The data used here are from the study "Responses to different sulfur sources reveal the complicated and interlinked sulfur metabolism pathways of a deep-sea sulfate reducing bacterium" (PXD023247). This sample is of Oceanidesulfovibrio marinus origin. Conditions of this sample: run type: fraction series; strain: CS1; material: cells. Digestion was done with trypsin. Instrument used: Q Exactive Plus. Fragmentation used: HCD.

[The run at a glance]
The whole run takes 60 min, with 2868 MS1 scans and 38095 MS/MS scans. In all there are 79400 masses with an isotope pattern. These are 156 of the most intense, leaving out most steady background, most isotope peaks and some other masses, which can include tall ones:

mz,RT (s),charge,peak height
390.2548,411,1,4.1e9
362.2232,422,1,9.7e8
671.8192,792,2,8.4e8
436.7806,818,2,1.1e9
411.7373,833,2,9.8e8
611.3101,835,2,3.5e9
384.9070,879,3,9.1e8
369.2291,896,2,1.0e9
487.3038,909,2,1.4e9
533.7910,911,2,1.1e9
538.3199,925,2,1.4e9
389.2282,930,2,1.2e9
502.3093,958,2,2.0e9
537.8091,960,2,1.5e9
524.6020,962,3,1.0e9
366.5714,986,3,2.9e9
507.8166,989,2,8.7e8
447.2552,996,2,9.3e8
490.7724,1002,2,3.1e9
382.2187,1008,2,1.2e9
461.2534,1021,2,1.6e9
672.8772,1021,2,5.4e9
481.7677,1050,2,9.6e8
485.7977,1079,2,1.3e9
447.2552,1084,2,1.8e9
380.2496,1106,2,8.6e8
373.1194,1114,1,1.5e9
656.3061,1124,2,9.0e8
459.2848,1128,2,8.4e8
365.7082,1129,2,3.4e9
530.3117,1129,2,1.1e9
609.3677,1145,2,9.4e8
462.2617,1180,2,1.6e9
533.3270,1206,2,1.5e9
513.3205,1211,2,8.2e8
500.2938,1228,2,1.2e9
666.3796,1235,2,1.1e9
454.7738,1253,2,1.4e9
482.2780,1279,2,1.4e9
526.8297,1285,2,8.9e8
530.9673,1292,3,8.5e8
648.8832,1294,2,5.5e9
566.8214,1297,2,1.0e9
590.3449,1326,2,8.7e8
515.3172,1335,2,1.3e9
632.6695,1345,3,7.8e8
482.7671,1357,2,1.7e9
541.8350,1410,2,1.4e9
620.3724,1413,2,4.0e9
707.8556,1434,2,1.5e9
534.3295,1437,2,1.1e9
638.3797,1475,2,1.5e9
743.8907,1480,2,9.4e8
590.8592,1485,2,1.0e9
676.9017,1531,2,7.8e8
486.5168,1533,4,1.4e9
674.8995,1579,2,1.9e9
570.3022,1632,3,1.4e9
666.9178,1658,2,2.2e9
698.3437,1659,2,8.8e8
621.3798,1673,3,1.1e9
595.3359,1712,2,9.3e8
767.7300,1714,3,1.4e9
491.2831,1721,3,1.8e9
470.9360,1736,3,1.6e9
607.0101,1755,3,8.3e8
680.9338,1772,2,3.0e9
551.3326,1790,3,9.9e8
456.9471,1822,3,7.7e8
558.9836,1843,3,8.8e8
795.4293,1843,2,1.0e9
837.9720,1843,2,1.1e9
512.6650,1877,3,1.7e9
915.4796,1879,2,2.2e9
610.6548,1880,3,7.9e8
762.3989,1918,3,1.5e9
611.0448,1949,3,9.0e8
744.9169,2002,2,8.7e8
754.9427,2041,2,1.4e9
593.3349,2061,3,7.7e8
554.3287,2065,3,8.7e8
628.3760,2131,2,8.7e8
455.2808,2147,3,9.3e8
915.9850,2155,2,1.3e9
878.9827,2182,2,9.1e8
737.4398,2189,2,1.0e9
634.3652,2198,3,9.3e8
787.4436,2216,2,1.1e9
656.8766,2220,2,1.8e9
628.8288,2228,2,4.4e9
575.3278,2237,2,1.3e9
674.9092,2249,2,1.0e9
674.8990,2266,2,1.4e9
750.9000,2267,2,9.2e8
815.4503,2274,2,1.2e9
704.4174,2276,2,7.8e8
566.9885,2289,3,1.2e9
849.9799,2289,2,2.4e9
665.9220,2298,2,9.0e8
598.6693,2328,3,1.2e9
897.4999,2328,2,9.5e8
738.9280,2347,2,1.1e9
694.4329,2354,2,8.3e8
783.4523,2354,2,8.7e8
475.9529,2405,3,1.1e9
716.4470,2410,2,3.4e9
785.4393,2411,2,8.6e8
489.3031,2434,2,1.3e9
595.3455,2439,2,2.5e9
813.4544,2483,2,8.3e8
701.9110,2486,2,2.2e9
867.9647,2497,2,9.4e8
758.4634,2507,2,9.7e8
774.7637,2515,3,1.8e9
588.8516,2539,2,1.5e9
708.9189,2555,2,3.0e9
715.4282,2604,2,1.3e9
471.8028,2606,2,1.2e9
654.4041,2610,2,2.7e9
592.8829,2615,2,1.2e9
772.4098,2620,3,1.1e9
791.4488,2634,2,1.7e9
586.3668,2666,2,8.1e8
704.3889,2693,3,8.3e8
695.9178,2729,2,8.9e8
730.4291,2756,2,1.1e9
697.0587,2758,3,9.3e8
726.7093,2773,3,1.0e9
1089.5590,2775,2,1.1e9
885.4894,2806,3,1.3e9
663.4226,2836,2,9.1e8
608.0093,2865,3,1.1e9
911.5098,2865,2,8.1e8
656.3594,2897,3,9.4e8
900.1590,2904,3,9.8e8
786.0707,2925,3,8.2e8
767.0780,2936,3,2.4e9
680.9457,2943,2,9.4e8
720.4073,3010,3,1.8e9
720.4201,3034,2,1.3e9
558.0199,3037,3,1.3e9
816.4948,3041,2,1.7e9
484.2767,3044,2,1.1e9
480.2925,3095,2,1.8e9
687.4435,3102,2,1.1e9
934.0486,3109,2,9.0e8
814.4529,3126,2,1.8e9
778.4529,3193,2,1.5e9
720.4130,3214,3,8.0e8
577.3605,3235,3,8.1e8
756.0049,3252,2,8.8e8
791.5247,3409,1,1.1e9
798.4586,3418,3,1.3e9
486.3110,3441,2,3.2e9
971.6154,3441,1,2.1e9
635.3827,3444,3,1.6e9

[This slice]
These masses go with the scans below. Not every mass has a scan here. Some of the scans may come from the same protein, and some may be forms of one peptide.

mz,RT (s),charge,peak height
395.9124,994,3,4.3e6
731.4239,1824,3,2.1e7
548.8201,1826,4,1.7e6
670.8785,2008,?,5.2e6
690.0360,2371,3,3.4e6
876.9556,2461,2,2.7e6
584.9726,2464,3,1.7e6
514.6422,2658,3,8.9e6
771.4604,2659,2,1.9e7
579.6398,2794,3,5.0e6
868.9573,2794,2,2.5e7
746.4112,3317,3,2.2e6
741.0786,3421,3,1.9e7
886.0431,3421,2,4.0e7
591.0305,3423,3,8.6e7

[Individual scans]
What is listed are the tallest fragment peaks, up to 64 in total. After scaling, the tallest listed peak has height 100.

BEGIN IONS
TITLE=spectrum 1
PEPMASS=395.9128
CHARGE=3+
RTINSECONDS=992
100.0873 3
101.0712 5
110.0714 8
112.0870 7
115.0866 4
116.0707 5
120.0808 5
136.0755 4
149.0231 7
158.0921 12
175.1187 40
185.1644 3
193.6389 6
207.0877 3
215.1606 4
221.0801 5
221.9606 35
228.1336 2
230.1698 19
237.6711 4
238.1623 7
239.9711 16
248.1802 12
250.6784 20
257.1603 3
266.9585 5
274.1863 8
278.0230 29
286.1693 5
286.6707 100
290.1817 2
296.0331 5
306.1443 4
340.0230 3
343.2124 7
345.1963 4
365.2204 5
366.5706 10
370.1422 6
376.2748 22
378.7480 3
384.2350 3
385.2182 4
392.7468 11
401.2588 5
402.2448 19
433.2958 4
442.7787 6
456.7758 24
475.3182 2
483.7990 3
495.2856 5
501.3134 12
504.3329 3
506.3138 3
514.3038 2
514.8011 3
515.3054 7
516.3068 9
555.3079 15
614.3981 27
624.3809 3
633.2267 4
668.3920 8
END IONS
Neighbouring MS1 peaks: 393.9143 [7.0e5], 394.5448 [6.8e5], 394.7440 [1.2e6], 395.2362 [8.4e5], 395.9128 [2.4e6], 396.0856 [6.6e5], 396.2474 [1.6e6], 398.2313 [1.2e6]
Proposed sequence: (tmt)-RADLVQVR
Est. probability: 0.99
Peak assignments:
101.07 immonium Q
112.09 immonium R-NH3
158.09 y1-NH3
175.12 y1
193.64 b1++
228.13 int. VQ
230.17 whole tag
257.16 y2-NH3
274.19 y2
286.67 b3++
343.21 b4++
384.24 b5-NH3++
385.22 y3-NH3
392.75 b5++
402.24 y3
456.78 b6++
501.31 y4
506.31 b7++
555.31 b3-NH3
614.40 y5
668.39 b4-NH3

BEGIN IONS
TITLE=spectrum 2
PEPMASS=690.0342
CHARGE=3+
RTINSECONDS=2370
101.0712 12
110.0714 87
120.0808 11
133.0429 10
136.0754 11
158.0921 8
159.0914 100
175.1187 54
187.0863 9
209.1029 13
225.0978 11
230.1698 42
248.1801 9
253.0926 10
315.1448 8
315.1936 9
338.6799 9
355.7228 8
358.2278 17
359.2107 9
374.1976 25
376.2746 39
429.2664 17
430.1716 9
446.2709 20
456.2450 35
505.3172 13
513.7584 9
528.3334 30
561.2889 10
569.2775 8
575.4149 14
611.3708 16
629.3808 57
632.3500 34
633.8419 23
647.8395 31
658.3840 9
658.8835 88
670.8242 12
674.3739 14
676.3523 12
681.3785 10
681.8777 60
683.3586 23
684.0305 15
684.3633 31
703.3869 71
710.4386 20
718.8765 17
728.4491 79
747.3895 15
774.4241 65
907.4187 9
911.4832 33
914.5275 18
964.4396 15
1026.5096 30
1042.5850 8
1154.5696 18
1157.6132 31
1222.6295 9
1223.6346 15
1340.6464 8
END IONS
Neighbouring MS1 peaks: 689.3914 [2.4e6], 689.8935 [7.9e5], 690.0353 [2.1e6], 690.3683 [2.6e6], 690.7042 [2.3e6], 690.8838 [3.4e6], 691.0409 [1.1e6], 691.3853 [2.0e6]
Proposed sequence: (tmt)-QAVTVWQDHAAWSALR
Est. probability: 0.99
Peak assignments:
101.07 immonium Q
110.07 immonium H
158.09 y1-NH3
159.09 immonium W
175.12 y1
209.10 int. HA
225.10 int. DH-CO
230.17 whole tag
253.09 int. DH
315.14 int. WQ
358.23 b1
429.27 b2
430.17 int. WQD
446.27 y4
456.25 y8++
513.76 y9++
528.33 b3
569.28 y10-NH3++
611.37 b4-H2O
629.38 b4
632.35 y5
647.84 b9++
670.82 y11++
683.36 b10++
684.03 precursor-H2O+++
684.36 precursor-NH3+++
703.39 y6
710.44 b5-H2O
718.88 b11++
728.45 b5
774.42 y7
911.48 y8
914.53 b6
1026.51 y9
1042.59 b7
1154.57 y10
1157.61 b8
1340.65 y11

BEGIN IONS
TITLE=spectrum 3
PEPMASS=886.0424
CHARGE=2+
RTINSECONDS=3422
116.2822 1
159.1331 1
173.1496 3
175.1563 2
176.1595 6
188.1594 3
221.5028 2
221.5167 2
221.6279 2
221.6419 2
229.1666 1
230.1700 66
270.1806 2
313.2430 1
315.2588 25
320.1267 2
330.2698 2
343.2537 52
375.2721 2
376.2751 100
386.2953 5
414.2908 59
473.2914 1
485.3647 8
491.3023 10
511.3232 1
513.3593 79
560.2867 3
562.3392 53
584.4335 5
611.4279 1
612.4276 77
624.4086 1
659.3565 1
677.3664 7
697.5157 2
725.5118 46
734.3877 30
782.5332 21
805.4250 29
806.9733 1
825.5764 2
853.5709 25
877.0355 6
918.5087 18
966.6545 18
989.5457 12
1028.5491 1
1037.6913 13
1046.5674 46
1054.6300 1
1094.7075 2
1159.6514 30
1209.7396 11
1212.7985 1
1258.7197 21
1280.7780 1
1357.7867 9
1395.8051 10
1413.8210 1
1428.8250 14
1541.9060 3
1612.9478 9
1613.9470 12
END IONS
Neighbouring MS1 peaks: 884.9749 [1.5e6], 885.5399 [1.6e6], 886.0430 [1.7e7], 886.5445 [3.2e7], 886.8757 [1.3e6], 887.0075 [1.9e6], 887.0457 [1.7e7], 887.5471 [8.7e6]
Proposed sequence: (tmt)-IAVVLGALAGDADK(tmt)
Est. probability: 0.99
Peak assignments:
230.17 whole tag
270.18 int. AVV
315.26 a1
343.25 b1
376.28 y1
386.30 a2
414.29 b2
473.29 y2-H2O
485.36 a3
491.30 y2
513.36 b3
562.34 y3
584.43 a4
612.43 b4
659.36 y4-H2O
677.37 y4
697.52 a5
725.51 b5
734.39 y5
782.53 b6
805.43 y6
825.58 a7
853.57 b7
877.04 precursor-H2O++
918.51 y7
966.65 b8
989.55 y8
1028.55 y9-H2O
1037.69 b9
1046.57 y9
1094.71 b10
1159.65 y10
1209.74 b11
1258.72 y11
1280.78 b12
1357.79 y12
1395.81 b13
1428.83 y13

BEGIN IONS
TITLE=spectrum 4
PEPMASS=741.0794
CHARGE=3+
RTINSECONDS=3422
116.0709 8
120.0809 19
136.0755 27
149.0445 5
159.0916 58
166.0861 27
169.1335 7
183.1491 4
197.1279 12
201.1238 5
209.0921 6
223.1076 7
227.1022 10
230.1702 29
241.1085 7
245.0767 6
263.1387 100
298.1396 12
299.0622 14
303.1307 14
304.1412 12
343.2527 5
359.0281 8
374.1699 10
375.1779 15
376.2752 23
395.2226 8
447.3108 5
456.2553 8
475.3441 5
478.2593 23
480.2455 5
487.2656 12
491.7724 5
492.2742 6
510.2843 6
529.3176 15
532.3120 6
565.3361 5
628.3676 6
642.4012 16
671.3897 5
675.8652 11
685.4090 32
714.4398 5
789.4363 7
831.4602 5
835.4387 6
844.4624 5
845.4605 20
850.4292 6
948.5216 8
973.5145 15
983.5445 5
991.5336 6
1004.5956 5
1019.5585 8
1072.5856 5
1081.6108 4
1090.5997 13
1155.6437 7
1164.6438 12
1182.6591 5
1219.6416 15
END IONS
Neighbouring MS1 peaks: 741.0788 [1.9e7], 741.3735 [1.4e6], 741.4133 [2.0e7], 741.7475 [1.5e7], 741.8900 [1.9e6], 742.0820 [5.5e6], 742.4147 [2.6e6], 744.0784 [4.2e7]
Proposed sequence: (tmt)-ELGLSDELMDK(tmt)PVLGF
Est. probability: 0.99
Peak assignments:
120.08 immonium F
166.09 y1
223.11 y2
230.17 whole tag
529.32 b3
532.31 y5
642.40 b4
844.46 b6
845.46 b11++
1004.60 y7
1019.56 b15-H2O++

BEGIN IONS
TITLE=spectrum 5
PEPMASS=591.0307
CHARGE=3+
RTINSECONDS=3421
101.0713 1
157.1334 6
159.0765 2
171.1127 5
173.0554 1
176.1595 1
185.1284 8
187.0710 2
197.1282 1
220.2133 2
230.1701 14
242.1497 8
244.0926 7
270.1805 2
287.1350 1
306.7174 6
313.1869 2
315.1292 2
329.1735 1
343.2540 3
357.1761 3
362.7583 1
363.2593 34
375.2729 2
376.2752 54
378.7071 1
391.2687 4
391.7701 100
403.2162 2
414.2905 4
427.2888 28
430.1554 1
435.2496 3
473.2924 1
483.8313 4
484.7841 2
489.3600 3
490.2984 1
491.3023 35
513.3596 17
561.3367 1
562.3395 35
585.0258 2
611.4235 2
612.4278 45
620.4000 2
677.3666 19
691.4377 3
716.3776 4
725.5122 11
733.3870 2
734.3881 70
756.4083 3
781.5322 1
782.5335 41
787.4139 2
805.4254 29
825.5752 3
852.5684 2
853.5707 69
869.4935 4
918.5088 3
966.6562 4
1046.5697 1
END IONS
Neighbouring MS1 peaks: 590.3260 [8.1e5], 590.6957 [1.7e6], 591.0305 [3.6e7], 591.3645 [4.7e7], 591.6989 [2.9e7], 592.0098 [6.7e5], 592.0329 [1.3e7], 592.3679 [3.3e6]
The same neutral mass as scan 3, at another charge and at about the same time. The peaks in common include that scan's y1, y2, y3, y4, y5, y6, y7 and y9.
Proposed sequence: (tmt)-IAVVLGALAGDADK(tmt)
Est. probability: 0.99
Peak assignments:
157.13 int. AL-CO
159.08 int. DA-CO
171.11 int. AV
173.06 int. GD
185.13 int. AL
187.07 int. DA
230.17 whole tag
242.15 int. LGA
244.09 int. AGD
270.18 int. AVV
313.19 int. GALA
315.13 int. AGDA
343.25 b1
357.18 int. LAGD
376.28 y1
403.22 y6++
414.29 b2
473.29 y2-H2O
491.30 y2
513.36 b3
562.34 y3
585.03 precursor-H2O+++
612.43 b4
677.37 y4
716.38 y5-H2O
725.51 b5
734.39 y5
782.53 b6
787.41 y6-H2O
805.43 y6
825.58 a7
853.57 b7
918.51 y7
966.66 b8
1046.57 y9

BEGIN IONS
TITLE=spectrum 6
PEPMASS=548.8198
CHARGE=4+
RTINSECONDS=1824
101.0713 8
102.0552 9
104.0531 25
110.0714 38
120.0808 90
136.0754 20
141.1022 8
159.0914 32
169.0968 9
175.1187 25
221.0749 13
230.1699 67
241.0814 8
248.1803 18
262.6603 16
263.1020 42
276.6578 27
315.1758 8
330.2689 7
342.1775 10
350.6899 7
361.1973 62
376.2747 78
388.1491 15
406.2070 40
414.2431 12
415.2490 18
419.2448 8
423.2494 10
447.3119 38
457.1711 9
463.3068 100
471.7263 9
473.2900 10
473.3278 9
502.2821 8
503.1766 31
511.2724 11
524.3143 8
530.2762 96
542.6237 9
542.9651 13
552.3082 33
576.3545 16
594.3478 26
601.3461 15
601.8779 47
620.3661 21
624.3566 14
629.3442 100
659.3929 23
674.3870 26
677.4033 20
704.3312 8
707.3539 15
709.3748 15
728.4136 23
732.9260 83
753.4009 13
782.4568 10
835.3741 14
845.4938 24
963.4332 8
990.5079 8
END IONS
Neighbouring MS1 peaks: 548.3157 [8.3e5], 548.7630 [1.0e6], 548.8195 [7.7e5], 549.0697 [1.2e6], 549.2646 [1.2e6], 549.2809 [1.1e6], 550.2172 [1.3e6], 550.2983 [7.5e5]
Proposed sequence: (tmt)-N(deam)GQVVFDK(tmt)PATEAK(tmt)
Est. probability: 0.90
Alternatives: (tmt)-NGQ(deam)VVFDK(tmt)PATEAK(tmt) [0.05]
The site of the modification is ambiguous.
Peak assignments, assuming the first:
101.07 immonium Q
102.06 immonium E
120.08 immonium F
141.10 int. PA-CO
169.10 int. PA
230.17 whole tag
263.10 int. FD
376.27 y1
414.24 y6-H2O++
423.25 y6++
447.31 y2
473.29 int. DK(tmt)
502.28 a3
530.28 b3
576.35 y3
601.35 a4
601.88 y7++
629.34 b4
659.39 y8++
674.39 b8++
677.40 y4
728.41 b5
732.93 y9++
782.46 y10++
845.49 y6
990.51 b7

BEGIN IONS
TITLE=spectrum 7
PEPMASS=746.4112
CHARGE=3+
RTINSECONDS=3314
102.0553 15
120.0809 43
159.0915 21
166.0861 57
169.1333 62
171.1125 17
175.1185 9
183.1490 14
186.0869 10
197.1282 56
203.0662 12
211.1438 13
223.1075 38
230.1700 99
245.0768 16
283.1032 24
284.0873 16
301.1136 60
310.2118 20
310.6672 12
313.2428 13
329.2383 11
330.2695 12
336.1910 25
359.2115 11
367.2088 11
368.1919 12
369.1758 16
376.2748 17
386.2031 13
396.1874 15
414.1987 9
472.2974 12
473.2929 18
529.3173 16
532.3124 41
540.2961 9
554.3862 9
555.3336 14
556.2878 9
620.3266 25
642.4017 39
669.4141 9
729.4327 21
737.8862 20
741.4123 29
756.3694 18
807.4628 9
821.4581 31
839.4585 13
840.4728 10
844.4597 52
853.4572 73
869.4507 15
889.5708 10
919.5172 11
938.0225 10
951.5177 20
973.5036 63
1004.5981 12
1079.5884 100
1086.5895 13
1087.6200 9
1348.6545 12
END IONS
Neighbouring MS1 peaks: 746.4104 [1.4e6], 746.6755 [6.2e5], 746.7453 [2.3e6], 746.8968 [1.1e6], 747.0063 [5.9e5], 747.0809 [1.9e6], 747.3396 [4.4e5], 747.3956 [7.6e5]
Against scan 4, this peptide measures about 16.00 Da heavier. Shared peaks include that scan's b3, b4, b6, y1, y2, y5 and y7. Shifted by that mass, divided by the ion's charge: that scan's b11++ to 853.46.
Proposed sequence: (tmt)-ELGLSDELM(ox)DK(tmt)PVLGF
Est. probability: 0.99
Peak assignments:
102.06 immonium E
120.08 immonium F
166.09 y1
223.11 y2
230.17 whole tag
310.21 int. PVL
336.19 y3
359.21 b1
472.30 b2
529.32 b3
532.31 y5
554.39 int. K(tmt)PV
620.33 int. M(ox)DK(tmt)
642.40 b4
669.41 int. DK(tmt)PV
729.43 b5
844.46 b6
853.46 b11++
889.57 y6
951.52 b13++
973.50 b7
1004.60 y7
1086.59 b8
1348.65 b10

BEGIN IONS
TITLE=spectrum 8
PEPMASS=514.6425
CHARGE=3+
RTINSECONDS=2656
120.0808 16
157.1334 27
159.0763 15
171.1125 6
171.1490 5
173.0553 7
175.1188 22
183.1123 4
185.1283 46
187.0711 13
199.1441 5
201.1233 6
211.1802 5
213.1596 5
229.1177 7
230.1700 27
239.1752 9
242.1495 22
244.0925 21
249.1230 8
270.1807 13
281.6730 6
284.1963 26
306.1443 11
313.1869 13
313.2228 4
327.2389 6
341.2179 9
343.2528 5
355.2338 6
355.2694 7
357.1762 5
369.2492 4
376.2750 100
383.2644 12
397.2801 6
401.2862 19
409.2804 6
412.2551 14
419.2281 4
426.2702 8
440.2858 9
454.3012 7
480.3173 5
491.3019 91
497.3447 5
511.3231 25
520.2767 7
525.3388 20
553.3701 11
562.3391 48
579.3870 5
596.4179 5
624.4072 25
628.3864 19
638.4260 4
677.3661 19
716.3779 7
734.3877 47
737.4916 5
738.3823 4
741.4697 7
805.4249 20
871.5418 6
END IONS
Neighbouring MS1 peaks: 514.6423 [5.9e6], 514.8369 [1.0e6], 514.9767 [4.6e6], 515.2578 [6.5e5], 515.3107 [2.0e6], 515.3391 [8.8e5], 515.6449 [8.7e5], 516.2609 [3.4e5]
Against scan 3, the neutral mass is about 229.16 Da lighter. Shared peaks include that scan's y1, y2, y3, y4, y5 and y6. Moved by the same mass: scan 3's b2 to 185.13, b3 to 284.20, b4 to 383.26, b6 to 553.37, b7 to 624.41.
Proposed sequence: IAVVLGALAGDADK(tmt)
Est. probability: 0.99
Peak assignments:
157.13 a2
159.08 int. DA-CO
171.11 int. AV
171.15 int. VV-CO
173.06 int. GD
185.13 b2
187.07 int. DA
199.14 int. VV
213.16 int. VL
230.17 whole tag
242.15 int. LGA
244.09 int. AGD
270.18 int. AVV
281.67 y3++
284.20 b3
313.19 int. GALA
341.22 int. VLGA
355.23 int. LGAL
355.27 a4
357.18 int. LAGD
369.25 int. VVLG
376.28 y1
383.26 b4
491.30 y2
553.37 b6
562.34 y3
624.41 b7
677.37 y4
716.38 y5-H2O
734.39 y5
737.49 b8
805.42 y6

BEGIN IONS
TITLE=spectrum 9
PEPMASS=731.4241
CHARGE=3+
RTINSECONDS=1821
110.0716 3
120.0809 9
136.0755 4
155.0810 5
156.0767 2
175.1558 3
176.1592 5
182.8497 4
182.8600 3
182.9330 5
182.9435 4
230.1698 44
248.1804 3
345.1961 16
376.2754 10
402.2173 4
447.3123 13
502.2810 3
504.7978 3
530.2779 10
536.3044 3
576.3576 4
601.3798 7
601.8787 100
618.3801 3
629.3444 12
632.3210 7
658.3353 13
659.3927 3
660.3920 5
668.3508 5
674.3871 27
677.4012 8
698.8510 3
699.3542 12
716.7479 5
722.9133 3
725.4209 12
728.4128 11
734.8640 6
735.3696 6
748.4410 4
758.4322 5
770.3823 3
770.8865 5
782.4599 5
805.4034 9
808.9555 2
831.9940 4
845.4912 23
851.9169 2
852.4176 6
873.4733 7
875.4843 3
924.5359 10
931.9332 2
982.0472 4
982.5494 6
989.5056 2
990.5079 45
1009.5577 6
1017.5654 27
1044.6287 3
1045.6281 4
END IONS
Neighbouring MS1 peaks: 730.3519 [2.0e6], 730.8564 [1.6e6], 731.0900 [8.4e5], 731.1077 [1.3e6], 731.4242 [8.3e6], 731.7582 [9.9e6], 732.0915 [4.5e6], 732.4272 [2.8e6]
Same neutral mass as scan 6, in a different charge state and at about the same time. The peaks in common include that scan's y1, y2, y3, y4, y6, y7++, y8++ and y10++.
Proposed sequence: (tmt)-N(deam)GQVVFDK(tmt)PATEAK(tmt)
Est. probability: 0.99
Peak assignments:
120.08 immonium F
230.17 whole tag
345.20 b1
376.28 y1
402.22 b2
447.31 y2
502.28 a3
530.28 b3
576.36 y3
601.88 y7++
629.34 b4
659.39 y8++
674.39 b8++
677.40 y4
722.91 b9++
725.42 precursor-H2O+++
728.41 b5
748.44 y5
758.43 b10++
782.46 y10++
808.96 b11++
831.99 y11++
845.49 y6
873.47 b12++
875.48 b6
924.54 y13++
990.51 b7

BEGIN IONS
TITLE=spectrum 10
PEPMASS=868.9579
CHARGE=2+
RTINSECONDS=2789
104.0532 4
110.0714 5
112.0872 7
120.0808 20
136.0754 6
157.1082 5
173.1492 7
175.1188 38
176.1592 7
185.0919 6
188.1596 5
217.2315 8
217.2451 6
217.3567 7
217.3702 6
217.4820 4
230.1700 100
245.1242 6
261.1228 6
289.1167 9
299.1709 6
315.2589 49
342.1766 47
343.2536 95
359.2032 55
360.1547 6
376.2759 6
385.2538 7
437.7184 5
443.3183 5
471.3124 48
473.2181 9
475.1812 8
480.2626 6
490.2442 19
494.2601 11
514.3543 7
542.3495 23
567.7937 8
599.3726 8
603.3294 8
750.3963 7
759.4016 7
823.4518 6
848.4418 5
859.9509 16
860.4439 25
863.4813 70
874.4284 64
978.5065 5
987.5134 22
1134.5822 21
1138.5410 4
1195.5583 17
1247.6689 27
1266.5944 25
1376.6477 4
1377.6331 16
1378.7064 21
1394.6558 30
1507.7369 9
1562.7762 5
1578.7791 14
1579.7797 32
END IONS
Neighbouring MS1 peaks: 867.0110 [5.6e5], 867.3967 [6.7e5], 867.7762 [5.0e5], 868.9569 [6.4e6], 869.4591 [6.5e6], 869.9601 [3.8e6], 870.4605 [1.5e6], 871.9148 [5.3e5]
Proposed sequence: (tmt)-IQAGC(cam)DIFLMPSR
Est. probability: 0.99
Peak assignments:
104.05 immonium M
112.09 immonium R-NH3
120.08 immonium F
157.11 y1-H2O
175.12 y1
185.09 int. PS
230.17 whole tag
245.12 y2-NH3
315.26 a1
342.18 y3-NH3
343.25 b1
359.20 y3
443.32 a2
471.31 b2
473.22 y4-NH3
490.24 y4
514.35 a3
542.35 b3
599.37 b4
603.33 y5
750.40 y6
759.40 b5
859.95 precursor-H2O++
860.44 precursor-NH3++
863.48 y7
874.43 b6
978.51 y8
987.51 b7
1134.58 b8
1138.54 y9
1195.56 y10
1247.67 b9
1266.59 y11
1376.65 y12-H2O
1377.63 y12-NH3
1378.71 b10
1394.66 y12
1562.78 b12

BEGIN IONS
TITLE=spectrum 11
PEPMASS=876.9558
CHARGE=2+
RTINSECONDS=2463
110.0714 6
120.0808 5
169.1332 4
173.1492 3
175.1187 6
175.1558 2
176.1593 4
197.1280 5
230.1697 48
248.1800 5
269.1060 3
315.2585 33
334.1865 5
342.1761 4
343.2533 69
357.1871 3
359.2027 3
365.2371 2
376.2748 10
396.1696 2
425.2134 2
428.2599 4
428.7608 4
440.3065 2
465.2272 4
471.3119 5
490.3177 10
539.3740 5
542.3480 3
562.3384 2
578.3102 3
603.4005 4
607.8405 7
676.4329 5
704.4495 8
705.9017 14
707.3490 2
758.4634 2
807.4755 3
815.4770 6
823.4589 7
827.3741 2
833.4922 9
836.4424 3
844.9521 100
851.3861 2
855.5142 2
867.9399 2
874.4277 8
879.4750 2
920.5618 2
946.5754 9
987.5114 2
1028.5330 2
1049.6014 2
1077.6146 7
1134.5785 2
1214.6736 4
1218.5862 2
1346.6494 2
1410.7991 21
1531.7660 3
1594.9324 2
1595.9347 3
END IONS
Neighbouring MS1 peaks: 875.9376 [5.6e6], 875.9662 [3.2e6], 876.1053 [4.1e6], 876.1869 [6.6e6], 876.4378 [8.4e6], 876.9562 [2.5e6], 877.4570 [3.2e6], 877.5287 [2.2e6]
Relative to scan 10, this peptide measures about 16.00 Da heavier. The peaks in common include scan 10's b1, b2, b3, b6, b7, b8, y1 and y3. Moved by the same mass: scan 10's y7 to 879.48.
Proposed sequence: (tmt)-IQAGC(cam)DIFLM(ox)PSR
Est. probability: 0.99
Peak assignments:
120.08 immonium F
175.12 y1
230.17 whole tag
315.26 a1
342.18 y3-NH3
343.25 b1
359.20 y3
471.31 b2
542.35 b3
815.48 y7-CH4SO
844.95 precursor-CH4SO++
867.94 precursor-H2O++
874.43 b6
879.48 y7
987.51 b7
1134.58 b8
1218.59 y11-CH4SO
1346.65 y12-CH4SO
Probably co-isolated: (tmt)-IPVHMIETINK(tmt)/2 at m/z 877.03, with y1 376.27, b2 440.31, y2 490.32, b3 539.37, y3 603.40, b4 676.43, y4 704.45, b5 807.48, y5 833.49, b6 920.56, y6 946.58, b7 1049.60, y7 1077.61, y8 1214.67, y10 1410.80

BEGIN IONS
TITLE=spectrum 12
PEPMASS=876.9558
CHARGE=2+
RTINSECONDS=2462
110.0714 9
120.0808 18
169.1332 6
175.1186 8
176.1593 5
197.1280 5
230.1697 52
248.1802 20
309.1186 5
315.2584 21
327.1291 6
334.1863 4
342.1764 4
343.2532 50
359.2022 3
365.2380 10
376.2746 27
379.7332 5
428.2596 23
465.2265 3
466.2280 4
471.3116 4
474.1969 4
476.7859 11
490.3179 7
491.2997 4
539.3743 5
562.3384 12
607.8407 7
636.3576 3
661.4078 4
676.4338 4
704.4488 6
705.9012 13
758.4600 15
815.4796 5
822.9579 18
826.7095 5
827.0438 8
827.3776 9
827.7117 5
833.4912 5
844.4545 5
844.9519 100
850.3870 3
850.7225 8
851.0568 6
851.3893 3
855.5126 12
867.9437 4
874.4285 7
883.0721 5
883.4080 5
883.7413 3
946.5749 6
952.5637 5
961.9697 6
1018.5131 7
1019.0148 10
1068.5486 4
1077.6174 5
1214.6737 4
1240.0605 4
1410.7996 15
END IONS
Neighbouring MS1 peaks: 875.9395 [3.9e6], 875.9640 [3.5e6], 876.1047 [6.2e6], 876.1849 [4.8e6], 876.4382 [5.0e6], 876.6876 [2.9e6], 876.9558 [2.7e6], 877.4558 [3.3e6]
The same precursor as scan 11 and at about the same time. The peaks in common include scan 11's b1, b2, b6, y1 and y3.
Proposed sequence: (tmt)-IQAGC(cam)DIFLM(ox)PSR
Est. probability: 0.90
Peak assignments:
120.08 immonium F
175.12 y1
230.17 whole tag
315.26 a1
342.18 y3-NH3
343.25 b1
359.20 y3
471.31 b2
815.48 y7-CH4SO
844.95 precursor-CH4SO++
867.94 precursor-H2O++
874.43 b6
Probably co-isolated: (tmt)-IPVHMIETINK(tmt)/2 at m/z 877.03, with y1 376.27, y2 490.32, b3 539.37, b4 676.43, y4 704.45, y5 833.49, y6 946.57, y7 1077.62, y8 1214.67, y10 1410.80

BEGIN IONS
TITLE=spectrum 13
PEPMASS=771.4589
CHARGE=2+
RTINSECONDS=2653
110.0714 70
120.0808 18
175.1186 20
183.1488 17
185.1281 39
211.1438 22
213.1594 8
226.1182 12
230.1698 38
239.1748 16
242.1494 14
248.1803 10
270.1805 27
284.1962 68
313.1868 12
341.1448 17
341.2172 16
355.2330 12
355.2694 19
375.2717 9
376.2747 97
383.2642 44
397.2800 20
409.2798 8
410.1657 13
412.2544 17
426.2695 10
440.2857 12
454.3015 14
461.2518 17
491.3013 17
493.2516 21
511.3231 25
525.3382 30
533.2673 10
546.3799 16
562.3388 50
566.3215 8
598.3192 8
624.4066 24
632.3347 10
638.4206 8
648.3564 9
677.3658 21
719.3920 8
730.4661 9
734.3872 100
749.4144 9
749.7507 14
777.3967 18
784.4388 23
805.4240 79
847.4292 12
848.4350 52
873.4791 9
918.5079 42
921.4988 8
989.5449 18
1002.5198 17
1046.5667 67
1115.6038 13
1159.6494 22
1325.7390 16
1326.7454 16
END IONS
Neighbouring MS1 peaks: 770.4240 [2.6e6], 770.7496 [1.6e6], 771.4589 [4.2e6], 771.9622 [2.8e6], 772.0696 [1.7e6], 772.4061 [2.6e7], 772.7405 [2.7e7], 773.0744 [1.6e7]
Same neutral mass as scan 8, at another charge and at about the same time. Recurring here: that scan's b4, b7, y1, y2, y3, y4, y5 and y6.
Proposed sequence: IAVVLGALAGDADK(tmt)
Est. probability: 0.99
Peak assignments:
185.13 b2
213.16 int. VL
230.17 whole tag
242.15 int. LGA
270.18 int. AVV
284.20 b3
313.19 int. GALA
341.22 int. VLGA
355.23 int. LGAL
355.27 a4
376.27 y1
383.26 b4
491.30 y2
562.34 y3
624.41 b7
677.37 y4
734.39 y5
805.42 y6
918.51 y7
989.54 y8
1046.57 y9
1159.65 y10

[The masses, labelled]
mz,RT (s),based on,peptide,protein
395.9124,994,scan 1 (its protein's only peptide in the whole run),(tmt)-RADLVQVR,Alpha-D-ribose 1-methylphosphonate 5-triphosphate diphosphatase (A0ABX6NDS3) (rests on one peptide)
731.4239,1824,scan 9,(tmt)-N(deam)GQVVFDK(tmt)PATEAK(tmt),UPF0597 protein DQK91_02560 (A0A6P1ZM22)
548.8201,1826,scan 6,(tmt)-N(deam)GQVVFDK(tmt)PATEAK(tmt) (site uncertain),UPF0597 protein DQK91_02560 (A0A6P1ZM22)
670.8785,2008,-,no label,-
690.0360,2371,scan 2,(tmt)-QAVTVWQDHAAWSALR,glgA
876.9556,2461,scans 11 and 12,(tmt)-IQAGC(cam)DIFLM(ox)PSR,glgA
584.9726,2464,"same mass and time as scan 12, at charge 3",(tmt)-IQAGC(cam)DIFLM(ox)PSR,glgA
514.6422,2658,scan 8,IAVVLGALAGDADK(tmt),UPF0597 protein DQK91_02560 (A0A6P1ZM22)
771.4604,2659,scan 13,IAVVLGALAGDADK(tmt),UPF0597 protein DQK91_02560 (A0A6P1ZM22)
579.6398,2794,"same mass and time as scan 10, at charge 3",(tmt)-IQAGC(cam)DIFLMPSR,glgA
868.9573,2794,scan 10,(tmt)-IQAGC(cam)DIFLMPSR,glgA
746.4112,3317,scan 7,(tmt)-ELGLSDELM(ox)DK(tmt)PVLGF,glgA
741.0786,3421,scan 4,(tmt)-ELGLSDELMDK(tmt)PVLGF,glgA
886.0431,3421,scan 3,(tmt)-IAVVLGALAGDADK(tmt),UPF0597 protein DQK91_02560 (A0A6P1ZM22)
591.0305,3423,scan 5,(tmt)-IAVVLGALAGDADK(tmt),UPF0597 protein DQK91_02560 (A0A6P1ZM22)

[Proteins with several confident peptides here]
- Scans 2, 4, 7, 10, 11 and 12: 3 peptides of Glycogen synthase (glgA, A0ABX6NBJ3). These scans cover residues 293-308, 374-386 and 443-458 of its 486 residues.
- Scans 3, 5, 6, 8, 9 and 13: 2 peptides of UPF0597 protein DQK91_02560 (DQK91_02560, A0A6P1ZM22). These scans cover residues 69-82 and 148-161 of its 426 residues.